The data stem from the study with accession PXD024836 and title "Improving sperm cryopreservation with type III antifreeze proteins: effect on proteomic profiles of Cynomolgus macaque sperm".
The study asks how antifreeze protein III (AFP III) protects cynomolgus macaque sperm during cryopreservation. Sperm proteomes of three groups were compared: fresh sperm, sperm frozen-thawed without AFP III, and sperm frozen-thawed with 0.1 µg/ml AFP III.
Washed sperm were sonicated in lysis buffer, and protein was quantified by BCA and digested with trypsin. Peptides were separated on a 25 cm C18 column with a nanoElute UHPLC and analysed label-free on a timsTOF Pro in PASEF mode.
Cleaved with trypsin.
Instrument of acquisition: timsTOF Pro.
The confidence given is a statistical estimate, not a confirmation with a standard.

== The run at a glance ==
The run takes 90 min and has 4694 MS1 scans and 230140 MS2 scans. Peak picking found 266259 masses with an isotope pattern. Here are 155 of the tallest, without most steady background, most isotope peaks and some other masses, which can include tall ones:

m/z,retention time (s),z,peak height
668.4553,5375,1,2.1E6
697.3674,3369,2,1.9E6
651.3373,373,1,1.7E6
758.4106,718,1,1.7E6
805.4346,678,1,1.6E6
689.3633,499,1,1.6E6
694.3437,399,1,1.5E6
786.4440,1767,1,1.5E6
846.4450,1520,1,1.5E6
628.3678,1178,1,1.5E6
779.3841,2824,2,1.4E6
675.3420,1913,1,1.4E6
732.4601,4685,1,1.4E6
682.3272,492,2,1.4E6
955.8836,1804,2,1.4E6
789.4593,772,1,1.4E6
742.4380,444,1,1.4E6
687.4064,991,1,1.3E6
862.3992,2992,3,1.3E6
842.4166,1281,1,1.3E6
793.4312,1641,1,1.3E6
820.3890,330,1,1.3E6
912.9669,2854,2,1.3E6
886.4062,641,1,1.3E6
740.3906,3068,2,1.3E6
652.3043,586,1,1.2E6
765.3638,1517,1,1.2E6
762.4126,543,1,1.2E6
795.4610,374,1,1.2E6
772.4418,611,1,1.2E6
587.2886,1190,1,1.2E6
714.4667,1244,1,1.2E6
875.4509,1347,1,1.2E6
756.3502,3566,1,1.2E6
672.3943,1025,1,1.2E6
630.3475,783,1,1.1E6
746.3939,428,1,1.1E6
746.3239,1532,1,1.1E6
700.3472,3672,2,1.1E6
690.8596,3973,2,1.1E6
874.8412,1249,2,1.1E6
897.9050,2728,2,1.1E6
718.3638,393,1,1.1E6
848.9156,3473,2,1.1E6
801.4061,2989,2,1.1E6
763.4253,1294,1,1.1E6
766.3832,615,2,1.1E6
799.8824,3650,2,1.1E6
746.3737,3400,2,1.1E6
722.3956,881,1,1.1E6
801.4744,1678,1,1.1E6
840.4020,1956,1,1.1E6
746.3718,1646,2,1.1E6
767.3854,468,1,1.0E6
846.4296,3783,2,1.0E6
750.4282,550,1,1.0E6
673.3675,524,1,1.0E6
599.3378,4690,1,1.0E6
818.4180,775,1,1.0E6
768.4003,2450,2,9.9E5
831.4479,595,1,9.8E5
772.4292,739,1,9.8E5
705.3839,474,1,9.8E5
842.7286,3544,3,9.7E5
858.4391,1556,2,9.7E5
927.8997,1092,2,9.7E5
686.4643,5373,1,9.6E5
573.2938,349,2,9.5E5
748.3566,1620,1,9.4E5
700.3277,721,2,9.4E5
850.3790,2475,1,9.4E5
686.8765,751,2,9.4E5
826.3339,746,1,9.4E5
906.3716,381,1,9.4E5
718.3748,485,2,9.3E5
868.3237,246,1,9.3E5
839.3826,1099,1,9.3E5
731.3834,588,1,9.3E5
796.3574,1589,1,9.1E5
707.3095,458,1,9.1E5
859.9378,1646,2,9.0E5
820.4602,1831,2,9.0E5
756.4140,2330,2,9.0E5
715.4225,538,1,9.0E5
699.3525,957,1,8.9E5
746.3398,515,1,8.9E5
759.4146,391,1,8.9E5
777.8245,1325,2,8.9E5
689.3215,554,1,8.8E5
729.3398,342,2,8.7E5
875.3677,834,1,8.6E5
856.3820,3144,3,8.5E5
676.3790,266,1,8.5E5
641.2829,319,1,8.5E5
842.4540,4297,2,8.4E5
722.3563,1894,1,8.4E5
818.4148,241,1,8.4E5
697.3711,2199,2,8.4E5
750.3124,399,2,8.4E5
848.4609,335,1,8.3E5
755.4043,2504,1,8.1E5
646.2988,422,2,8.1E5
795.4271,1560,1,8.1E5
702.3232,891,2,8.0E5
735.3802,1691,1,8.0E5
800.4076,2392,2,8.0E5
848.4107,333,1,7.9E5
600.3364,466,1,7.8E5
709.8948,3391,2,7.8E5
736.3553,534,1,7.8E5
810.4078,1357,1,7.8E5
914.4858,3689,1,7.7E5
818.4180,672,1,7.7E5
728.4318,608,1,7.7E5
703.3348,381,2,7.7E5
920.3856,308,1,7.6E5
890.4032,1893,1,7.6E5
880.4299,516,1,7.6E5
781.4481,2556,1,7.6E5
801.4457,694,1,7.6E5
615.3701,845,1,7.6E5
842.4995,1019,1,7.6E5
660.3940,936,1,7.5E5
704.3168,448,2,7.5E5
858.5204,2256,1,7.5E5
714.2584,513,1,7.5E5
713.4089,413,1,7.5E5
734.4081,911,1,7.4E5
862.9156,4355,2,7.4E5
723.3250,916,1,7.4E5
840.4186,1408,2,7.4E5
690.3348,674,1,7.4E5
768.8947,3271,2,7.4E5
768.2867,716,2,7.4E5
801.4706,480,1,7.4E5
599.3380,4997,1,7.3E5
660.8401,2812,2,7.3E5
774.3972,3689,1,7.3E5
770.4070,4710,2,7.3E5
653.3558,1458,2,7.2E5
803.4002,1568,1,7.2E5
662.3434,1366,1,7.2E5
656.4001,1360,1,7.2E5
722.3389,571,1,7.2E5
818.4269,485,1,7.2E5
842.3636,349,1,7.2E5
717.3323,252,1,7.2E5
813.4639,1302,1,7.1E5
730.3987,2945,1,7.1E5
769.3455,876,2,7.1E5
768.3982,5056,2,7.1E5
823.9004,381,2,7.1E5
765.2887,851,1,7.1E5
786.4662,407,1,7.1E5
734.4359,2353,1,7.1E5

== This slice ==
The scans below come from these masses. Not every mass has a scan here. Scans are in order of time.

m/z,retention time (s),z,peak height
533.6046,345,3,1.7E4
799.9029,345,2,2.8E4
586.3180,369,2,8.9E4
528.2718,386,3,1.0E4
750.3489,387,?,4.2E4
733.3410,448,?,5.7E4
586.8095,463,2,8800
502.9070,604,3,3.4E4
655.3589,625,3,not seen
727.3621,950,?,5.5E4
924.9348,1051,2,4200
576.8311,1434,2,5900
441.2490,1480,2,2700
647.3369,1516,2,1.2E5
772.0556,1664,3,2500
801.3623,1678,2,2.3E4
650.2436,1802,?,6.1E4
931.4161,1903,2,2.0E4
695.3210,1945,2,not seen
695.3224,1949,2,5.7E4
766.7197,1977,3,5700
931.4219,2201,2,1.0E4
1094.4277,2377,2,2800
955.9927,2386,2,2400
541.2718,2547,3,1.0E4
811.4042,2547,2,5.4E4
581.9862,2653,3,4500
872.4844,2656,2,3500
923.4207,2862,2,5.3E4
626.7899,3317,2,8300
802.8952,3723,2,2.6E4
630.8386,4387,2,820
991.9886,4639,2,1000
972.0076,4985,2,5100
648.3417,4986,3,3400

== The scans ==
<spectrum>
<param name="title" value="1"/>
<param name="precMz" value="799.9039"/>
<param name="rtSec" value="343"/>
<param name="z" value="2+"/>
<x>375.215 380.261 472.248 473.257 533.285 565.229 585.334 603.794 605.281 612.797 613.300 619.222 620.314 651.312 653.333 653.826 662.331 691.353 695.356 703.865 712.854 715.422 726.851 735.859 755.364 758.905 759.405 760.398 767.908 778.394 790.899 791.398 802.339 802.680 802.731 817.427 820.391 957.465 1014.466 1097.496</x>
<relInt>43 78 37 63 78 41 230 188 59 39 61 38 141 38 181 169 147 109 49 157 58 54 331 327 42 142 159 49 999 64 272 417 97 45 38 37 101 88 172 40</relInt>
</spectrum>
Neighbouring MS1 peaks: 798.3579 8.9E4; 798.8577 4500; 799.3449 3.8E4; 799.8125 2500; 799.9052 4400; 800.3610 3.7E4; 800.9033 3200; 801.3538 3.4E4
Peaks accounted for:
mz,ion
375.215,y_3 +VEK
533.285,y_5 +GT
620.314,y_6 +S
691.353,y_7 +A
820.391,y_8 +E
1014.466,y_10 +GH
735.859,y_14++
472.248,b_4
585.334,b_5 +L
612.797,b_12++
662.331,b_13++ +V
726.851,b_14++ +E
603.794,b_12-H2O++
653.333,b_13-H2O++
653.826,b_13-NH3++
767.908,precursor-CH4SO++
790.899,precursor-H2O++
791.398,precursor-NH3++
Top hit: KPM[Oxidation]VLGHEASGTVEK
Confidence in the match: confident, 99%

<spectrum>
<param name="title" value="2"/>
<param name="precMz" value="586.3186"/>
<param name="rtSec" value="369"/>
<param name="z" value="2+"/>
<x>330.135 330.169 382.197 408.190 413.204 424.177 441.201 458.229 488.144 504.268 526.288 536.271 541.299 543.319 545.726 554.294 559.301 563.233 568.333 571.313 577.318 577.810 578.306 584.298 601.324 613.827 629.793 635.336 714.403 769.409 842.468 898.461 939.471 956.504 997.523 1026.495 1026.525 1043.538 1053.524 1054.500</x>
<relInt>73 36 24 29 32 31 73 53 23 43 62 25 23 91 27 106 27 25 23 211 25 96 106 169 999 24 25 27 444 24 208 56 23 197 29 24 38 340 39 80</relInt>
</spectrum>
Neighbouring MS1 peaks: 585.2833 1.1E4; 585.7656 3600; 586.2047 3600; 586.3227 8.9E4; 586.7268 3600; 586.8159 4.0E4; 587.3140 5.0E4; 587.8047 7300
Peaks accounted for:
mz,ion
504.268,y_4
601.324,y_5 +P
714.403,y_6 +I
842.468,y_7 +Q
956.504,y_8 +N
1043.538,y_9 +S
330.169,b_3 +KSN
458.229,b_4 +Q
571.313,b_5 +I
769.409,b_7 +PT
898.461,b_8 +E
997.523,b_9 +V
584.298,y_5-NH3
939.471,y_8-NH3
1026.525,y_9-NH3
441.201,b_4-NH3
554.294,b_5-NH3
543.319,a_5
577.318,precursor-H2O++
577.810,precursor-NH3++
330.135,int(SNQ)
Top hit: KSNQIPTEVR
Confidence in the match: confident, 99%

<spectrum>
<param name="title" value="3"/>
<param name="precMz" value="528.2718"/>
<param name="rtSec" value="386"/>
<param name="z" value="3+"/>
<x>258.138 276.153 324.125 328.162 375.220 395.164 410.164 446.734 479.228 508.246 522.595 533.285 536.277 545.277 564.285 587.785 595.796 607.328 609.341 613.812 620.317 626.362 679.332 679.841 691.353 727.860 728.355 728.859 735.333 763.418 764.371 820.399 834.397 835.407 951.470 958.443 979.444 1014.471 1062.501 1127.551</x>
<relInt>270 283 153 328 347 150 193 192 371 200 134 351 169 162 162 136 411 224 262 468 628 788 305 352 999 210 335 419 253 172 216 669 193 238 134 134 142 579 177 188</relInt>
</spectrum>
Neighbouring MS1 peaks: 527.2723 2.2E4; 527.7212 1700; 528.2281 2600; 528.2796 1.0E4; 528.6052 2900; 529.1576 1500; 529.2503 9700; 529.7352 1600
Against scan 1, this peptide measures about 16.00 Da lighter. The peaks in common include that scan's y_3, y_5, y_6, y_7, y_8 and y_10. Shifted by that mass, divided by the ion's charge: that scan's y_14++ to 727.860.
Peaks accounted for:
mz,ion
276.153,y_2 +EK
375.220,y_3 +V
533.285,y_5 +GT
620.317,y_6 +S
691.353,y_7 +A
820.399,y_8 +E
479.228,y_9++ +H
1014.471,y_10 +G
1127.551,y_11 +L
564.285,y_11++
613.812,y_12++ +V
679.332,y_13++ +M
727.860,y_14++ +P
626.362,b_6
763.418,b_7 +H
446.734,b_8++ +E
258.138,y_2-H2O
609.341,b_6-NH3
545.277,b_11-H2O++
595.796,b_12-H2O++
522.595,precursor-NH3+++
324.125,int(GHE)
395.164,int(GHEA)
728.355,y_14++ M+1
728.859,y_14++ M+2
Top hit: KPMVLGHEASGTVEK
Confidence in the match: confident, 99%

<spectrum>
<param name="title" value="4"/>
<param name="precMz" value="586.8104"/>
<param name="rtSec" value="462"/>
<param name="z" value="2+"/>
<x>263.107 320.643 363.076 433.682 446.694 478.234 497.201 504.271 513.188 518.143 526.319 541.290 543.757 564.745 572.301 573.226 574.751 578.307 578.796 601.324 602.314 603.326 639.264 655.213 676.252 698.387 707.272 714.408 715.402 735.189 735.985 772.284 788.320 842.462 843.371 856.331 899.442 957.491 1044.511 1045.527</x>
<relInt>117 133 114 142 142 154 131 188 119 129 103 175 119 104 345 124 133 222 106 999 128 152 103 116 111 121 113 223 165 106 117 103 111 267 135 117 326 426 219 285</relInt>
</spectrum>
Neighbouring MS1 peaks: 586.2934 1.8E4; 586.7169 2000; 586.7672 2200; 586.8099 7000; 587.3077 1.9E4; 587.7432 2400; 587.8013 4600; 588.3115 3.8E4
Against scan 2, the neutral mass is about 0.98 Da heavier. The peaks in common include that scan's y_4, y_5, y_6 and y_7. Moved by the same mass: scan 2's b_5 to 572.301, b_8 to 899.442, y_8 to 957.491, y_9 to 1044.511.
Peaks accounted for:
mz,ion
504.271,y_4
601.324,y_5 +P
714.408,y_6 +I
842.462,y_7 +Q
957.491,y_8 +N[Deamidated]
1044.511,y_9 +S
572.301,b_5
899.442,b_8 +PTE
578.307,precursor-NH3++
Top hit: KSN[Deamidated]QIPTEVR
Confidence in the match: confident, 98%

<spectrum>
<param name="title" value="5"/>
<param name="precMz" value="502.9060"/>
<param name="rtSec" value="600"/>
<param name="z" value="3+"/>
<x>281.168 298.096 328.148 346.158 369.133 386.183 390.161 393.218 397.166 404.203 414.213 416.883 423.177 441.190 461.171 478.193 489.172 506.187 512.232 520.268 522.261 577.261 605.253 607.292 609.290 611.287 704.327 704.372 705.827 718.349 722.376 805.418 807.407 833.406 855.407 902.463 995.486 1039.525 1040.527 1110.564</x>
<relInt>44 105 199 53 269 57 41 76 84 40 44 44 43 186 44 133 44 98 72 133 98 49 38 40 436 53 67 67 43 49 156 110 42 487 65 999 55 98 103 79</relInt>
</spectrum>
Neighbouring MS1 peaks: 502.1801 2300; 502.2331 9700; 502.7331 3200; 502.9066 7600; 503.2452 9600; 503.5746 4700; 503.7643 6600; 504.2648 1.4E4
Peaks accounted for:
mz,ion
393.218,y_3 +AFR
522.261,y_4 +E
609.290,y_5 +S
722.376,y_6 +L
805.418,y_7 +T[Dehydrated]
902.463,y_8 +P
1039.525,y_9 +H
520.268,y_9++
1110.564,y_10 +A
704.327,y_12++ +C[Carbamidomethyl]H
397.166,b_3 +VC[Carbamidomethyl]H
605.253,b_5 +AH
704.372,y_6-H2O
577.261,a_5
298.096,int(C[Carbamidomethyl]H)
346.158,int(HAH)
369.133,int(C[Carbamidomethyl]HA)
506.187,int(C[Carbamidomethyl]HAH)
1040.527,y_9 M+1
Top hit: VC[Carbamidomethyl]HAHPT[Dehydrated]LSEAFR
Confidence in the match: fairly confident, 90%

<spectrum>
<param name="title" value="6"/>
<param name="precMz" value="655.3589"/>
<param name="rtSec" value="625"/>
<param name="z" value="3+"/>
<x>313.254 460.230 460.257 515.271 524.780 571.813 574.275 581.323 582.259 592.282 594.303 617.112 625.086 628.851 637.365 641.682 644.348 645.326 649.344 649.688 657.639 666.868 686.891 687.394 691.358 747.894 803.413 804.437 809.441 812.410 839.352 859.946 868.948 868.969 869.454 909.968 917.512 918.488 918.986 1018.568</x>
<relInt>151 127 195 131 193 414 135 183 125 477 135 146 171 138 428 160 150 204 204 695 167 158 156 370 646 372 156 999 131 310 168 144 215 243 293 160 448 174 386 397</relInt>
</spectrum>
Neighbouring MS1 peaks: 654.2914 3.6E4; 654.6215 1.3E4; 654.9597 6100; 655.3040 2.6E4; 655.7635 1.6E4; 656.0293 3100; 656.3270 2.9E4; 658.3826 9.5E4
Peaks accounted for:
mz,ion
592.282,y_6
691.358,y_7 +V
804.437,y_8 +L
917.512,y_9 +L
1018.568,y_10 +T
628.851,y_12++ +TH
747.894,y_14++ +HT
812.410,y_15++ +E
868.969,y_16++ +L
918.488,y_17++ +V
809.441,b_7
637.365,b_11++
686.891,b_12++ +V
574.275,y_6-H2O
803.413,y_15-H2O++
859.946,y_16-H2O++
909.968,y_17-NH3++
515.271,b_9-H2O++
571.813,b_10-H2O++
313.254,a_3
649.344,precursor-H2O+++
649.688,precursor-NH3+++
Top hit: KVLEHTTHTLLVGESATK
Confidence in the match: confident, 99%

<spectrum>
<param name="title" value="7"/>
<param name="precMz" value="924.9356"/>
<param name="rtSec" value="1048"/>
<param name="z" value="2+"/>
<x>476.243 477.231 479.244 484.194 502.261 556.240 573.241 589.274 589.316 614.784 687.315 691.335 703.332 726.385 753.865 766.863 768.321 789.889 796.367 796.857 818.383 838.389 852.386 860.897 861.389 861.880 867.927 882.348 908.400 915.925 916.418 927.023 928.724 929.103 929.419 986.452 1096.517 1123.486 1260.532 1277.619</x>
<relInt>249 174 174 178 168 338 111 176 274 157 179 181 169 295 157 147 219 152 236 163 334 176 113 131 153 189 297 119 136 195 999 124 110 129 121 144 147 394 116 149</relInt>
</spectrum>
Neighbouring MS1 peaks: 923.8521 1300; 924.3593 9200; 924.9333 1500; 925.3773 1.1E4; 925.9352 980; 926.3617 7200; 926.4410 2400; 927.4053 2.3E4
Peaks accounted for:
mz,ion
476.243,y_4
589.316,y_5 +I
726.385,y_6 +H
703.332,y_12++
753.865,y_13++ +T
573.241,b_6
882.348,b_9 +GHD
1123.486,b_11 +LQ
1260.532,b_12 +H
687.315,b_13++ +I
915.925,precursor-H2O++
916.418,precursor-NH3++
Top hit: DVGATEGHDLQHISNQK
Confidence in the match: fairly confident, 85%

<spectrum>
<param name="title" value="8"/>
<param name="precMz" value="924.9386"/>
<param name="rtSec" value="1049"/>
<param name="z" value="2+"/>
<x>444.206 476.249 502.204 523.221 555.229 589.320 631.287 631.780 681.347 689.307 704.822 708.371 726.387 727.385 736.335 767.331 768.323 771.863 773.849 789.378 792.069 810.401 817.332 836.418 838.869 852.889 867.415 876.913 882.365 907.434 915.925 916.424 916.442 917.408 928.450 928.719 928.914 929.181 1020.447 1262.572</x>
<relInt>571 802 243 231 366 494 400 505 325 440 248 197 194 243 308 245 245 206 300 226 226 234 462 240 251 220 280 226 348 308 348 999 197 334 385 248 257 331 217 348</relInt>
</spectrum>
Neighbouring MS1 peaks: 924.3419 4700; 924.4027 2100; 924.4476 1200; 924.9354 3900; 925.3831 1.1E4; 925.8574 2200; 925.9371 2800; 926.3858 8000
Same precursor as scan 7 and at about the same time. The peaks in common include scan 7's b_9, y_4, y_5 and y_6.
Peaks accounted for:
mz,ion
476.249,y_4
589.320,y_5 +I
726.387,y_6 +H
789.378,y_14++
867.415,y_16++ +VG
444.206,b_5
767.331,b_8 +EGH
882.365,b_9 +D
708.371,y_6-H2O
915.925,precursor-H2O++
916.424,precursor-NH3++
Top hit: DVGATEGHDLQHISNQK
Confidence in the match: confident, 99%

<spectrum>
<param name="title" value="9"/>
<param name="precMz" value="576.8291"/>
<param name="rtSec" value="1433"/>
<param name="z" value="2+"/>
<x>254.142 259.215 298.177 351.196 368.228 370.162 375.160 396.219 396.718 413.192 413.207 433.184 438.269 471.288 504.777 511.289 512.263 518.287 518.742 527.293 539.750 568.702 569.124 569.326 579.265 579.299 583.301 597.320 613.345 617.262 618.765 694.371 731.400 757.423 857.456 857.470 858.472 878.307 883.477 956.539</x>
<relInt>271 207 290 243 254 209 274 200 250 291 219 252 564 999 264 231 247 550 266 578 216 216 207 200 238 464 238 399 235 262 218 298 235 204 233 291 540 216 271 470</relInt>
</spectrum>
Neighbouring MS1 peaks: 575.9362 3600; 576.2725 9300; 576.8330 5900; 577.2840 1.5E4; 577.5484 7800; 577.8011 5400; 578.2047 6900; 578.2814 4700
Peaks accounted for:
mz,ion
471.288,y_4
857.470,y_8
956.539,y_9 +V
527.293,y_10++ +P
512.263,b_5
518.287,y_10-H2O++
396.219,int(APLN)
583.301,int(PVTDVA)
Top hit: VPVTDVAPLNK
Confidence in the match: confident, 99%

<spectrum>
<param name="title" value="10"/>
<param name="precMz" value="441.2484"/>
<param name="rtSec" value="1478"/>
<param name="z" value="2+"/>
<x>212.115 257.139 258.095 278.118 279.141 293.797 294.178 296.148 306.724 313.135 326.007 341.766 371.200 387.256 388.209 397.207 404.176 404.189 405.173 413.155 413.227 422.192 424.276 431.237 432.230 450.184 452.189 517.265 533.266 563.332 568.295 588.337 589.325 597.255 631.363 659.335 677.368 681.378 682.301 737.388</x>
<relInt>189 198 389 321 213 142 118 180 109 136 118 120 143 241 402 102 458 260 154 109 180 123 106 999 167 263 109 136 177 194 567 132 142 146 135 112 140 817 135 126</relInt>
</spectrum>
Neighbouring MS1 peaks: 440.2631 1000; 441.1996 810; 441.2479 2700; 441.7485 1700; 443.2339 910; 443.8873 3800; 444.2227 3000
Peaks accounted for:
mz,ion
294.178,y_2 +FK
431.237,y_3 +H
568.295,y_4 +H
681.378,y_5 +I
413.227,y_3-H2O
388.209,int(IHH)
422.192,int(HHF)
Top hit: SLIHHFK
Confidence in the match: fairly confident, 95%

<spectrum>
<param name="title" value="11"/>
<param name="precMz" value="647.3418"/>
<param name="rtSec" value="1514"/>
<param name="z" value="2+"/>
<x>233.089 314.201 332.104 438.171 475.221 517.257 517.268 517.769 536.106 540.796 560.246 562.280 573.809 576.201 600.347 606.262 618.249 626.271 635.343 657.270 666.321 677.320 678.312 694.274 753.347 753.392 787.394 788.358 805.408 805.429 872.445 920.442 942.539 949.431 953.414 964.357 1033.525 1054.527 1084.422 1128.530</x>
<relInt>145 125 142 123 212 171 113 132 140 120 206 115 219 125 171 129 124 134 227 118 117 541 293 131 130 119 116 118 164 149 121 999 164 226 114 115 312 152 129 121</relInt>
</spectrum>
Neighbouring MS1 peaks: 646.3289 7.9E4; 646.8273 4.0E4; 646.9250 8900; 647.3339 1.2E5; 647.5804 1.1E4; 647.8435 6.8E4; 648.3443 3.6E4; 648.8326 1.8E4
Peaks accounted for:
mz,ion
677.320,y_6
805.429,y_7 +K
920.442,y_8 +D
1033.525,y_9 +I
517.268,y_9++
573.809,y_10++ +L
949.431,b_8
475.221,b_8++
517.769,y_9++ M+1
Top hit: FLIDKN[Deamidated]GC[Carbamidomethyl]VVK
Confidence in the match: fairly confident, 95%

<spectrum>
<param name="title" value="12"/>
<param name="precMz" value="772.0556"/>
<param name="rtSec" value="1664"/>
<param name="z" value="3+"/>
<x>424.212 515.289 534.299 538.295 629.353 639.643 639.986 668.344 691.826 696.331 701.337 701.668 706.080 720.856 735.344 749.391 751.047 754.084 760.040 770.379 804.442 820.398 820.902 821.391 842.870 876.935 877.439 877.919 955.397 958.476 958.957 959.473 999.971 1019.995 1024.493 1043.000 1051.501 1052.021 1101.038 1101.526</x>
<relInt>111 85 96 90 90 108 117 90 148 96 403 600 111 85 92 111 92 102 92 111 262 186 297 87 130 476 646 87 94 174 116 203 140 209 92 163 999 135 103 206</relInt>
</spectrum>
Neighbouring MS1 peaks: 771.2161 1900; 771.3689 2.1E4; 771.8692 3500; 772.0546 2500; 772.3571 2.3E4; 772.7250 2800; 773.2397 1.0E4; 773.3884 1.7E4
Peaks accounted for:
mz,ion
424.212,y_4
820.398,y_15++
876.935,y_16++ +L
958.476,y_17++ +Y
1051.501,y_19++ +GE
701.337,y_19+++
1101.038,y_20++ +V
691.826,b_12++
1043.000,y_19-NH3++
701.668,y_19+++ M+1
820.902,y_15++ M+1
877.439,y_16++ M+1
Top hit: IVGEYLTGM[Oxidation]HHQQPIAVGGYK
Confidence in the match: fairly confident, 90%

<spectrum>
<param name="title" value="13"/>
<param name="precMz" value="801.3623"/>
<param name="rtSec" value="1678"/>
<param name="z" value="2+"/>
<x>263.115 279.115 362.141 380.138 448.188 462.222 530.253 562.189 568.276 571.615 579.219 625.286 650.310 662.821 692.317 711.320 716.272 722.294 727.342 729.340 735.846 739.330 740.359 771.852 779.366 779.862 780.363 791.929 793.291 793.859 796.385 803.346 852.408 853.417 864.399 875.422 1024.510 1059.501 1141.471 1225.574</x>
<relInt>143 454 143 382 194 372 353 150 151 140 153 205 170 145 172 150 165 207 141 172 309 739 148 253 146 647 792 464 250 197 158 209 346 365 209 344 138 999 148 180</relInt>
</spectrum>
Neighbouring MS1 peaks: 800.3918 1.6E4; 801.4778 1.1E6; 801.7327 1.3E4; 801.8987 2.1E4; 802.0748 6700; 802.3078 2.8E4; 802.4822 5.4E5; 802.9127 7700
Peaks accounted for:
mz,ion
650.310,y_5
875.422,y_8 +PGA
1059.501,y_10 +PS
530.253,y_10++
380.138,b_3 +DTY
Top hit: DTYYPSPGAYNPEK
Confidence in the match: fairly confident, 90%

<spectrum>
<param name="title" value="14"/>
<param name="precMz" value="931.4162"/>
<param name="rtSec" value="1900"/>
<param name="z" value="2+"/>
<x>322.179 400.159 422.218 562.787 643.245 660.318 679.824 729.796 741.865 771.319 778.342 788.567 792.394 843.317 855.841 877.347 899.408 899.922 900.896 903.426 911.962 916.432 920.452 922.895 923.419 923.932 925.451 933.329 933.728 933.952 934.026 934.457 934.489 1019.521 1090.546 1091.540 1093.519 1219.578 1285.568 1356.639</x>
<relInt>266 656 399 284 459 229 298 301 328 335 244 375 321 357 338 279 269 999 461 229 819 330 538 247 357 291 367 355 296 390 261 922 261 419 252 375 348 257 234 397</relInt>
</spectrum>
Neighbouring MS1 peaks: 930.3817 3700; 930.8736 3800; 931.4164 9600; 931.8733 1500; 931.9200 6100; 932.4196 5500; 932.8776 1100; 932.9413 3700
Peaks accounted for:
mz,ion
920.452,y_8
1019.521,y_9 +V
1090.546,y_10 +A
1219.578,y_11 +E
1356.639,y_12 +H
643.245,b_6
843.317,b_8 +EA
1285.568,b_12
660.318,y_6-H2O
903.426,y_8-NH3
922.895,precursor-NH3++
Top hit: ASEM[Oxidation]AHEAVELTAAEMR
Confidence in the match: fairly confident, 90%

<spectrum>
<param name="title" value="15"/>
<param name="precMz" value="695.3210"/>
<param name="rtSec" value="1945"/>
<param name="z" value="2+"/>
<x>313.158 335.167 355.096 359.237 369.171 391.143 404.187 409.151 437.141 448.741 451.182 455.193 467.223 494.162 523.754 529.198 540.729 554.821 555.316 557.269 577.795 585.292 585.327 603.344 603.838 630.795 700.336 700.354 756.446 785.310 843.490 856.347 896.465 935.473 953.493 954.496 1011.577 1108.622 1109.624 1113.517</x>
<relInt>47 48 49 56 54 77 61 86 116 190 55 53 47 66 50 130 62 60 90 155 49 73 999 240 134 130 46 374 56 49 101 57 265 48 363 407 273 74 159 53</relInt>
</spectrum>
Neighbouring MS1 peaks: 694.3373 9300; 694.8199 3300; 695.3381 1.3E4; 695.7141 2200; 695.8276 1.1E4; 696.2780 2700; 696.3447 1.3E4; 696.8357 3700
Peaks accounted for:
mz,ion
359.237,y_3 +IAR
585.327,y_5 +PE
700.354,y_6 +D
896.465,y_8 +PV
448.741,y_8++
953.493,y_9 +G
1113.517,y_10 +C[Carbamidomethyl]
557.269,y_10++
630.795,y_11++ +F
437.141,b_3 +EFC[Carbamidomethyl]
494.162,b_4 +G
935.473,y_9-H2O
409.151,a_3
369.171,int(GPVD)
954.496,y_9 M+1
Top hit: EFC[Carbamidomethyl]GPVDPEIAR
Confidence in the match: confident, 99%

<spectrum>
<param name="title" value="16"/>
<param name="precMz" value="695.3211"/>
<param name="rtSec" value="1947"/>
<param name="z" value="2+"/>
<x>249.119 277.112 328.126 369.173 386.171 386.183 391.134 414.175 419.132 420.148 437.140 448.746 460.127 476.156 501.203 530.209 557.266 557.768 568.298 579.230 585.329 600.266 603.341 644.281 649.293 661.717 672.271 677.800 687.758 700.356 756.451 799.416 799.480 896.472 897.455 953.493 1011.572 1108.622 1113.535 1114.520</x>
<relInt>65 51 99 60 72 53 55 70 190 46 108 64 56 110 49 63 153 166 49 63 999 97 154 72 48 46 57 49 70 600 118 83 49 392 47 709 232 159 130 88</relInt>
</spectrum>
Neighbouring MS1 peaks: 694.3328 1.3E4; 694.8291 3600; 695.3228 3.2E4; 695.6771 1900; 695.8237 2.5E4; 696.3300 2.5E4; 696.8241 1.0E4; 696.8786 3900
The same precursor as scan 15 and at about the same time. Recurring here: scan 15's b_3, y_5, y_6, y_8, y_8++, y_9, y_10 and y_10++.
Peaks accounted for:
mz,ion
585.329,y_5
700.356,y_6 +D
799.416,y_7 +V
896.472,y_8 +P
448.746,y_8++
953.493,y_9 +G
1113.535,y_10 +C[Carbamidomethyl]
557.266,y_10++
277.112,b_2 +EF
437.140,b_3 +C[Carbamidomethyl]
568.298,y_5-NH3
419.132,b_3-H2O
476.156,b_4-H2O
672.271,b_6-H2O
249.119,a_2
369.173,int(GPVD)
414.175,int(C[Carbamidomethyl]GPV)
557.768,y_10++ M+1
Top hit: EFC[Carbamidomethyl]GPVDPEIAR
Confidence in the match: confident, 99%

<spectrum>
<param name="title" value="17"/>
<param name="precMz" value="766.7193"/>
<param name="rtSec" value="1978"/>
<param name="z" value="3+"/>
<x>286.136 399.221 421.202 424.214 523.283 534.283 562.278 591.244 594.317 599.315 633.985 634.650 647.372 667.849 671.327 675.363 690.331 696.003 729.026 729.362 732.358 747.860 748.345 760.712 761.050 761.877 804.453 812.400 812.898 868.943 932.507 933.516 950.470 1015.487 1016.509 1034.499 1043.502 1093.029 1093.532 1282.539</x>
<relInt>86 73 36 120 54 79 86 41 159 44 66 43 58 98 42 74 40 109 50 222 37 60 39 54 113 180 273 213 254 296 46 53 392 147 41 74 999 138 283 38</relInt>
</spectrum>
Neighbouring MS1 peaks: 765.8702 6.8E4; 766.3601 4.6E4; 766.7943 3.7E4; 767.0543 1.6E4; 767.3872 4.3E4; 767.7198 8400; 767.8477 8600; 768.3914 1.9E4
Relative to scan 12, the neutral mass is about 16.01 Da lighter. Recurring here: that scan's y_4. Shifted by that mass, divided by the ion's charge: scan 12's y_15++ to 812.400, y_16++ to 868.943, y_17++ to 950.470, y_19++ to 1043.502, y_19+++ to 696.003.
Peaks accounted for:
mz,ion
424.214,y_4
523.283,y_5 +V
594.317,y_6 +A
804.453,y_8 +PI
932.507,y_9 +Q
599.315,y_11++ +HQ
667.849,y_12++ +H
761.877,y_14++ +GM
812.400,y_15++ +T
868.943,y_16++ +L
950.470,y_17++ +Y
1043.502,y_19++ +GE
696.003,y_19+++
1093.029,y_20++ +V
729.026,y_20+++
399.221,b_4
562.278,b_5 +Y
675.363,b_6 +L
747.860,b_13++
1034.499,y_19-H2O++
534.283,a_5
647.372,a_6
760.712,precursor-H2O+++
761.050,precursor-NH3+++
286.136,int(VGE)
812.898,y_15++ M+1
933.516,y_9 M+1
1093.532,y_20++ M+1
Top hit: IVGEYLTGMHHQQPIAVGGYK
Confidence in the match: confident, 99%

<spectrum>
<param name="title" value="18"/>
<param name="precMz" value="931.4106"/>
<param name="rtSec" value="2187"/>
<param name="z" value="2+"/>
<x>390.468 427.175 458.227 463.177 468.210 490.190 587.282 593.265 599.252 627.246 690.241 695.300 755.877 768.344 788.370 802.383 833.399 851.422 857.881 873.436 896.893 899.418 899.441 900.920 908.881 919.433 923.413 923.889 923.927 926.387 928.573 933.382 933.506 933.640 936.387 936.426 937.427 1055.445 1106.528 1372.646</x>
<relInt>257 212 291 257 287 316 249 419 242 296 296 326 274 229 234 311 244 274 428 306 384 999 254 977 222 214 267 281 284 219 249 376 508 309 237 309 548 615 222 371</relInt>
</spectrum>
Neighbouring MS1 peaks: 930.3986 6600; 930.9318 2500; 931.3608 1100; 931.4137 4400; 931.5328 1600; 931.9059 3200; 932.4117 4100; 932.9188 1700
Peaks accounted for:
mz,ion
593.265,y_5
936.426,y_8 +ELT
1106.528,y_10 +AV
1372.646,y_12 +HE
490.190,b_5
627.246,b_6 +H
926.387,b_9 +EAV
1055.445,b_10 +E
919.433,y_8-NH3
599.252,a_6
899.418,precursor-CH4SO++
Top hit: ASEMAHEAVELTAAEM[Oxidation]R
Confidence in the match: tentative, 55%

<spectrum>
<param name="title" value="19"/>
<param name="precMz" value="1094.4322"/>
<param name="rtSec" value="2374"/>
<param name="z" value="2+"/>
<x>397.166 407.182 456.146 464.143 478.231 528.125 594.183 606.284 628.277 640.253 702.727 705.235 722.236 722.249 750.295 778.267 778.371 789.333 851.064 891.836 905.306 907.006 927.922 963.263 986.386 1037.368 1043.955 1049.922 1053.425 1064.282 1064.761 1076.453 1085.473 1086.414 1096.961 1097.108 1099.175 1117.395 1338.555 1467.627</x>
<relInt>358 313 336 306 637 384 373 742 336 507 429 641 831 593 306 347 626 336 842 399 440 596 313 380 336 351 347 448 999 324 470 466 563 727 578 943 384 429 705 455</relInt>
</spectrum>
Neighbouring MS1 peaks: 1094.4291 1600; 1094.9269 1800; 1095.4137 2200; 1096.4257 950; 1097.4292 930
Peaks accounted for:
mz,ion
478.231,y_4
606.284,y_5 +Q
778.371,y_7 +AT
1053.425,y_9 +DC[Carbamidomethyl]
1338.555,y_12 +DAV
594.183,b_5
722.249,b_6 +Q
789.333,y_14-NH3++
Top hit: MSEDMQQDAVDC[Carbamidomethyl]ATQAMEK
Confidence in the match: fairly confident, 85%

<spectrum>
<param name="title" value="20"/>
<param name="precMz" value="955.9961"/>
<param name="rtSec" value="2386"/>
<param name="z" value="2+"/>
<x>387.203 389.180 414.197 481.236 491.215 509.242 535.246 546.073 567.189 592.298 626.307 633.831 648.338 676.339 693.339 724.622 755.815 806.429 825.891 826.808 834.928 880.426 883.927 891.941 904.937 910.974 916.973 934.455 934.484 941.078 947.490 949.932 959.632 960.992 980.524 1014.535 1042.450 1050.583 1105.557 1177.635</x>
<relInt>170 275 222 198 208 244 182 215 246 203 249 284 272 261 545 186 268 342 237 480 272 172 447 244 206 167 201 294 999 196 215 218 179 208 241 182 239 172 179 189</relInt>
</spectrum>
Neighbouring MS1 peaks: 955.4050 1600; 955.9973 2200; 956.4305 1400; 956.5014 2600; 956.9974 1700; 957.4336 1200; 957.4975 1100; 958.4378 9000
Peaks accounted for:
mz,ion
535.246,y_4
648.338,y_5 +L
934.455,y_8 +ANT
1105.557,y_9 +K[Carbamyl]
834.928,y_14++
693.339,b_6
806.429,b_7 +I
491.215,b_4-H2O
947.490,precursor-NH3++
Top hit: LEHELAIK[Carbamyl]ANTLC[Carbamidomethyl]IDK
Confidence in the match: doubtful, 35%

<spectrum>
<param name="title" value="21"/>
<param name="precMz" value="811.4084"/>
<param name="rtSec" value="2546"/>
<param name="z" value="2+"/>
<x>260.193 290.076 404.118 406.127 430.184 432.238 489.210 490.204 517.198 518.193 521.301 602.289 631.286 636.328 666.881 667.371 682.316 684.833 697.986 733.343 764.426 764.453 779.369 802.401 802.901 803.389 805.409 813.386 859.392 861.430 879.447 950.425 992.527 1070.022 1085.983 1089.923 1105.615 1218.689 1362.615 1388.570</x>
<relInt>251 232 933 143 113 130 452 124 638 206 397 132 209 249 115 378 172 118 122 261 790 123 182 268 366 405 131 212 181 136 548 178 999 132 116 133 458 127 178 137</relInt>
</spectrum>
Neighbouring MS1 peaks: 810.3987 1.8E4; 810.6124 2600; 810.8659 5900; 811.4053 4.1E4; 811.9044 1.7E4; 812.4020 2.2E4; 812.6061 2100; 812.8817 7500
Peaks accounted for:
mz,ion
260.193,y_2 +IK
521.301,y_4 +FN
636.328,y_5 +D
764.426,y_6 +K
879.447,y_7 +D
992.527,y_8 +L
1105.615,y_9 +L
1218.689,y_10 +L
666.881,y_11++ +N
290.076,b_2 +C[Carbamidomethyl]E
404.118,b_3 +N
517.198,b_4 +L
1362.615,b_11
861.430,y_7-H2O
802.401,precursor-H2O++
802.901,precursor-NH3++
Top hit: C[Carbamidomethyl]ENLLLDKDFNIK
Confidence in the match: confident, 99%

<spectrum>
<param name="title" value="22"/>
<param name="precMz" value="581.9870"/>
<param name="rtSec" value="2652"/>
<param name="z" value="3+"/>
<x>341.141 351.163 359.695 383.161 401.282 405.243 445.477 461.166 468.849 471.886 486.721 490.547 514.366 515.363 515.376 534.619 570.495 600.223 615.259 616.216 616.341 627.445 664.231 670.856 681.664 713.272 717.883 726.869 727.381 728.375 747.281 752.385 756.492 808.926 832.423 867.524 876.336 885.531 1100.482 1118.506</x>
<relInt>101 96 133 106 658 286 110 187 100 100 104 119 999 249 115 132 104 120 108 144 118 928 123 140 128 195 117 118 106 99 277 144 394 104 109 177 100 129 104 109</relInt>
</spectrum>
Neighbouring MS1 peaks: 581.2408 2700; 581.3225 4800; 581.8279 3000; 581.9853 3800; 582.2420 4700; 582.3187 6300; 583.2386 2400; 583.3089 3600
Peaks accounted for:
mz,ion
401.282,y_3 +LLR
514.366,y_4 +L
627.445,y_5 +I
756.492,y_6 +E
885.531,y_7 +E
405.243,b_3 +LKY
616.341,b_5 +PN
867.524,y_7-H2O
727.381,b_6-H2O
1100.482,b_9-NH3
341.141,int(PNE)
Top hit: LKYPNENEEILLLR
Confidence in the match: confident, 99%

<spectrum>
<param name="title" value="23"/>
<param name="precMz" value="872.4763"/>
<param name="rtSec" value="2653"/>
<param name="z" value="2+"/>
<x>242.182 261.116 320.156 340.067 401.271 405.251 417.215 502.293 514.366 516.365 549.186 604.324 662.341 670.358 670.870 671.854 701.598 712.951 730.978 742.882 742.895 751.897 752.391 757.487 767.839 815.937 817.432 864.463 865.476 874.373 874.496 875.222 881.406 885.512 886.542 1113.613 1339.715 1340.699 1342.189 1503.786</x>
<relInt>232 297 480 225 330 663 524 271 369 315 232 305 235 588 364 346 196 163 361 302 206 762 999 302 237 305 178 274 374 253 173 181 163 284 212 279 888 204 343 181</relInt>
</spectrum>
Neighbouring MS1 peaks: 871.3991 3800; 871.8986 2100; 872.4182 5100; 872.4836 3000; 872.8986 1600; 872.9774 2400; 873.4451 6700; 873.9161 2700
Peaks accounted for:
mz,ion
514.366,y_4
1339.715,y_11
670.358,y_11++
751.897,y_12++ +Y
815.937,y_13++ +K
242.182,b_2 +LK
405.251,b_3 +Y
502.293,b_4 +P
742.895,y_12-H2O++
Top hit: LKYPNENEEILLLR
Confidence in the match: fairly confident, 90%

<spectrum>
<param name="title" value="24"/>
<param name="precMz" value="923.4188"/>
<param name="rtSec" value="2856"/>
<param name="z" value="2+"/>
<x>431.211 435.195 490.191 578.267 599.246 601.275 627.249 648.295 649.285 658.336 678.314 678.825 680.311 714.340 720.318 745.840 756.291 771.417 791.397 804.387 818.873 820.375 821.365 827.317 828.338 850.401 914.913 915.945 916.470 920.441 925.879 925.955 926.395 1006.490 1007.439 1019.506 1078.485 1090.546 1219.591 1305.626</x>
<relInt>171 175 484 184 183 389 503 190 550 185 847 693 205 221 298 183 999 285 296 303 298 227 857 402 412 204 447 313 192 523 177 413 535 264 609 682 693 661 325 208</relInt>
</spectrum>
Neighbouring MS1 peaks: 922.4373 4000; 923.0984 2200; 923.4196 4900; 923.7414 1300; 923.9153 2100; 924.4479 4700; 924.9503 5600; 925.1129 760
Against scan 14, this peptide measures about 15.99 Da lighter. Shared peaks include scan 14's y_8, y_9, y_10 and y_11. Shifted by that mass: scan 14's b_6 to 627.249, b_8 to 827.317.
Peaks accounted for:
mz,ion
435.195,y_3 +EMR
678.314,y_6 +TAA
791.397,y_7 +L
920.441,y_8 +E
1019.506,y_9 +V
1090.546,y_10 +A
1219.591,y_11 +E
678.825,y_12++ +H
714.340,y_13++ +A
490.191,b_5
627.249,b_6 +H
756.291,b_7 +E
827.317,b_8 +A
926.395,b_9 +V
914.913,precursor-NH3++
Top hit: ASEMAHEAVELTAAEMR
Confidence in the match: confident, 99%

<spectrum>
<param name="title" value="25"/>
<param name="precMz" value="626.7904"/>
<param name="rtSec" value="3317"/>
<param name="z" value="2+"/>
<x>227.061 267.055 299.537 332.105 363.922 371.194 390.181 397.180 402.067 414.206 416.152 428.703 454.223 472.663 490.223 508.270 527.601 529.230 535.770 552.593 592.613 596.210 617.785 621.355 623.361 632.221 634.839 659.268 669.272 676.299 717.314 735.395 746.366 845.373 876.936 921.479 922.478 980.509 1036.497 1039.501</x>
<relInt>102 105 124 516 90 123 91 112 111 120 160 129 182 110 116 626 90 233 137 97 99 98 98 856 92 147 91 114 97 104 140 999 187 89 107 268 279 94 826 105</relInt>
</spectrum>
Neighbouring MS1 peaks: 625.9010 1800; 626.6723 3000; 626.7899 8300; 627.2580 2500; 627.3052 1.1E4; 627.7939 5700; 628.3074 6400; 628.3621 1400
Peaks accounted for:
mz,ion
508.270,y_4
621.355,y_5 +I
735.395,y_6 +N
921.479,y_7 +W
1036.497,y_8 +D
332.105,b_3 +SED
632.221,b_5 +WN
617.785,precursor-H2O++
414.206,int(WNI)
416.152,int(DWN)
490.223,int(NIFD)
529.230,int(DWNI)
922.478,y_7 M+1
Top hit: SEDWNIFDVK
Confidence in the match: confident, 99%

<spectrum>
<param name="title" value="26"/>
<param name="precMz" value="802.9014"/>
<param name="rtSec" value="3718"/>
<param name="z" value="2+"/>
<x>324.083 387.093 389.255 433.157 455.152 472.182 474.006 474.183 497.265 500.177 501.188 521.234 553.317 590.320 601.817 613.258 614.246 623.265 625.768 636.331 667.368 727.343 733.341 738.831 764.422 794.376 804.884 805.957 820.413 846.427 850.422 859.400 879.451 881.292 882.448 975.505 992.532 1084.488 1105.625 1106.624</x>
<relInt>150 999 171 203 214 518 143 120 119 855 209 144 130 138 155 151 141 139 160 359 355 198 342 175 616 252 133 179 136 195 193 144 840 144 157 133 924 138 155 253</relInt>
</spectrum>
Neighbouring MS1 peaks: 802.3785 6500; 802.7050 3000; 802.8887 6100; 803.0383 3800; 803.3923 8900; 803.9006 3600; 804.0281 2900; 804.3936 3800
Peaks accounted for:
mz,ion
636.331,y_5
764.422,y_6 +K
879.451,y_7 +D
992.532,y_8 +L
1105.625,y_9 +L
553.317,y_9++
387.093,b_3 +C[Pyro-carbamidomethyl]EN
500.177,b_4 +L
613.258,b_5 +L
1084.488,b_9
975.505,y_8-NH3
472.182,a_4
794.376,precursor-NH3++
Top hit: C[Pyro-carbamidomethyl]ENLLLDKDFNIK
Confidence in the match: tentative, 40%

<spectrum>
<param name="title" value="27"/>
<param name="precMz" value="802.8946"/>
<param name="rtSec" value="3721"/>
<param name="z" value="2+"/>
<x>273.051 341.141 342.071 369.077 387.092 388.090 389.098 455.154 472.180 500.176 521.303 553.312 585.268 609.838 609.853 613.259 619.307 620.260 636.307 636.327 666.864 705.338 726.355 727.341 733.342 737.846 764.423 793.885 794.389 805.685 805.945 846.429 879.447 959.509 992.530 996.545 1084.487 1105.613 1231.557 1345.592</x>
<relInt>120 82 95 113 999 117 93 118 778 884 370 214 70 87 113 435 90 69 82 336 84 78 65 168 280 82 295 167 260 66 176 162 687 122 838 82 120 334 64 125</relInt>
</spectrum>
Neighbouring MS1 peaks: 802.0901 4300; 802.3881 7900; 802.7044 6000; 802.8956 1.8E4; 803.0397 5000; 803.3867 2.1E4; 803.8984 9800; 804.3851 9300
Relative to scan 21, the neutral mass is about 17.03 Da lighter. The peaks in common include that scan's y_4, y_5, y_6, y_7, y_8 and y_9. Shifted by that mass: scan 21's b_2 to 273.051, b_3 to 387.092, b_4 to 500.176, b_11 to 1345.592.
Peaks accounted for:
mz,ion
521.303,y_4
636.327,y_5 +D
764.423,y_6 +K
879.447,y_7 +D
992.530,y_8 +L
1105.613,y_9 +L
553.312,y_9++
609.853,y_10++ +L
273.051,b_2 +C[Pyro-carbamidomethyl]E
387.092,b_3 +N
500.176,b_4 +L
613.259,b_5 +L
1084.487,b_9
1231.557,b_10 +F
1345.592,b_11 +N
619.307,y_5-NH3
472.180,a_4
585.268,a_5
793.885,precursor-H2O++
794.389,precursor-NH3++
Top hit: C[Pyro-carbamidomethyl]ENLLLDKDFNIK
Confidence in the match: leaning, 75%

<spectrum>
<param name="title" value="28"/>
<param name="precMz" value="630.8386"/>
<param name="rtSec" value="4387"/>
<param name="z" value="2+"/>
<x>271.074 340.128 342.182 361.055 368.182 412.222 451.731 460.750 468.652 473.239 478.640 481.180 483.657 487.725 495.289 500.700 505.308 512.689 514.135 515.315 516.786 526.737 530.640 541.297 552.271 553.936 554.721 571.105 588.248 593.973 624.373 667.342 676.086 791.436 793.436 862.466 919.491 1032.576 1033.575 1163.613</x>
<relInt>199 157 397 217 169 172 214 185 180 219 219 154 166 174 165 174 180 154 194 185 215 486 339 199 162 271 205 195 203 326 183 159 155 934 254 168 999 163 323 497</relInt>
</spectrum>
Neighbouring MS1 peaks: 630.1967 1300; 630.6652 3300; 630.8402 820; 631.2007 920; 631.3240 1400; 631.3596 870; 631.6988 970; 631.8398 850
Peaks accounted for:
mz,ion
791.436,y_6
919.491,y_7 +Q
1032.576,y_8 +L
516.786,y_8++
1163.613,y_9 +M
342.182,b_3 +PML
451.731,y_7-NH3++
Top hit: PMLQEFIINR
Confidence in the match: tentative, 55%

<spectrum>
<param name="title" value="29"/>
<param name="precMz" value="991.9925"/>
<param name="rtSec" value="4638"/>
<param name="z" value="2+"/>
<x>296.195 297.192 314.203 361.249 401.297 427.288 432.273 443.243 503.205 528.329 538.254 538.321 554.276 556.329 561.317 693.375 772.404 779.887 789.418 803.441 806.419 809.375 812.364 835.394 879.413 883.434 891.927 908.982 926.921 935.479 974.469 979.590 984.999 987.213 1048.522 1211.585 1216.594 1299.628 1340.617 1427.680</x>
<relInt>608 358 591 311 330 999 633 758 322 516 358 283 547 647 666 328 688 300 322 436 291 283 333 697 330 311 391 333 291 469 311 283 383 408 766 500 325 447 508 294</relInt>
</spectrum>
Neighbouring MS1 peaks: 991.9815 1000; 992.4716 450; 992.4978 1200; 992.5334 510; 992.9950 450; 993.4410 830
Peaks accounted for:
mz,ion
432.273,y_4
561.317,y_5 +E
803.441,y_7 +EL
1048.522,y_9 +NM
1211.585,y_10 +Y
835.394,y_14++
891.927,y_15++ +L
314.203,b_3 +LSL
427.288,b_4 +L
556.329,b_5 +E
772.404,b_7 +ES
883.434,y_15-NH3++
296.195,b_3-H2O
538.321,b_5-H2O
443.243,int(SLLE)
Top hit: LSLLEESYNMELEALTK
Confidence in the match: confident, 98%

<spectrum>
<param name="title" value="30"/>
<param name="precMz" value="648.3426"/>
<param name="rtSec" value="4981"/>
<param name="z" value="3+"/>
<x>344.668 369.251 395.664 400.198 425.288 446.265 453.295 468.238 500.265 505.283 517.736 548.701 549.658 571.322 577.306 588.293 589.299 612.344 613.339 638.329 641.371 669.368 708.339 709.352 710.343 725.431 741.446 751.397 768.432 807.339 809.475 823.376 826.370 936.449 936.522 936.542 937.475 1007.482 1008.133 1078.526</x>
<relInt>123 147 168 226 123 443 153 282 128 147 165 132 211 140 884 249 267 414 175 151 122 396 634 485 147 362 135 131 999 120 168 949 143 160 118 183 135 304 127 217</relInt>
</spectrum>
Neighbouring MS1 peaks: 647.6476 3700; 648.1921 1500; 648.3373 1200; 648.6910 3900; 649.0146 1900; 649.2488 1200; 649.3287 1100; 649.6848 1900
Peaks accounted for:
mz,ion
446.265,y_4
577.306,y_5 +M
708.339,y_6 +M
823.376,y_7 +D
936.449,y_8 +L
1007.482,y_9 +A
1078.526,y_10 +A
588.293,y_11++ +P
612.344,b_5
669.368,b_6 +G
768.432,b_7 +V
936.522,b_9 +PA
751.397,b_7-NH3
641.371,a_6
468.238,int(PAALD)
Top hit: [Carbamyl]-LPKMVGVPAALDMMLTGR
Confidence in the match: leaning, 70%
Other contenders: LPK[Carbamyl]MVGVPAALDMMLTGR - doubtful, 15%
The peaks do not settle the modification site.

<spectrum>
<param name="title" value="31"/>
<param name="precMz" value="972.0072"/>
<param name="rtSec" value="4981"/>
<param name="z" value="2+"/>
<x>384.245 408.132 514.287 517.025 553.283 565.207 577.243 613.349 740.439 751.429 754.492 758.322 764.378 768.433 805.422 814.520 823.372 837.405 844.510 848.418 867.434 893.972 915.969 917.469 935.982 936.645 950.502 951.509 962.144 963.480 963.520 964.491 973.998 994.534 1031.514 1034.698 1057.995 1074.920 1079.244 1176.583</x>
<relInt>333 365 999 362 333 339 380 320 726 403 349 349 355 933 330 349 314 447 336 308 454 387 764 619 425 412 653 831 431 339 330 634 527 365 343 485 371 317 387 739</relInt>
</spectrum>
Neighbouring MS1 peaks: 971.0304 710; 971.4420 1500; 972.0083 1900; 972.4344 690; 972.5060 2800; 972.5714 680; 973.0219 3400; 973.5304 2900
Peaks accounted for: no ion series assigned
Top hit: unidentified

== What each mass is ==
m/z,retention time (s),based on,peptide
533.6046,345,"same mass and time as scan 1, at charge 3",KPM[Oxidation]VLGHEASGTVEK
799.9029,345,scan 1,KPM[Oxidation]VLGHEASGTVEK
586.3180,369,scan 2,KSNQIPTEVR
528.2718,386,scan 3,KPMVLGHEASGTVEK
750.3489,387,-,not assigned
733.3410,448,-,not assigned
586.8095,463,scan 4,KSN[Deamidated]QIPTEVR
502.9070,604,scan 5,VC[Carbamidomethyl]HAHPT[Dehydrated]LSEAFR
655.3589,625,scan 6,KVLEHTTHTLLVGESATK
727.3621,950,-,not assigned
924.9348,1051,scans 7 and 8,DVGATEGHDLQHISNQK
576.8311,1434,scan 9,VPVTDVAPLNK
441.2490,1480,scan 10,SLIHHFK
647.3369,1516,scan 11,FLIDKN[Deamidated]GC[Carbamidomethyl]VVK
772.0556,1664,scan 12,IVGEYLTGM[Oxidation]HHQQPIAVGGYK
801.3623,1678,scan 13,DTYYPSPGAYNPEK
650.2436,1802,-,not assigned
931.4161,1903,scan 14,ASEM[Oxidation]AHEAVELTAAEMR
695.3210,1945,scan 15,EFC[Carbamidomethyl]GPVDPEIAR
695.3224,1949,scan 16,EFC[Carbamidomethyl]GPVDPEIAR
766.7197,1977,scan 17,IVGEYLTGMHHQQPIAVGGYK
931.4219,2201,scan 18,ASEMAHEAVELTAAEM[Oxidation]R (uncertain)
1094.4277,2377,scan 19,MSEDMQQDAVDC[Carbamidomethyl]ATQAMEK
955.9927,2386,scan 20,LEHELAIK[Carbamyl]ANTLC[Carbamidomethyl]IDK (only a guess)
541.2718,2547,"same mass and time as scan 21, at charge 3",C[Carbamidomethyl]ENLLLDKDFNIK
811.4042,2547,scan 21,C[Carbamidomethyl]ENLLLDKDFNIK
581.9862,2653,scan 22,LKYPNENEEILLLR
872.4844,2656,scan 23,LKYPNENEEILLLR
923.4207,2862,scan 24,ASEMAHEAVELTAAEMR
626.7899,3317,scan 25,SEDWNIFDVK
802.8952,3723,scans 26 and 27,C[Pyro-carbamidomethyl]ENLLLDKDFNIK (uncertain)
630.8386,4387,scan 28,PMLQEFIINR (uncertain)
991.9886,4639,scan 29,LSLLEESYNMELEALTK
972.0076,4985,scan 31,not assigned
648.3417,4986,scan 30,[Carbamyl]-LPKMVGVPAALDMMLTGR (site uncertain)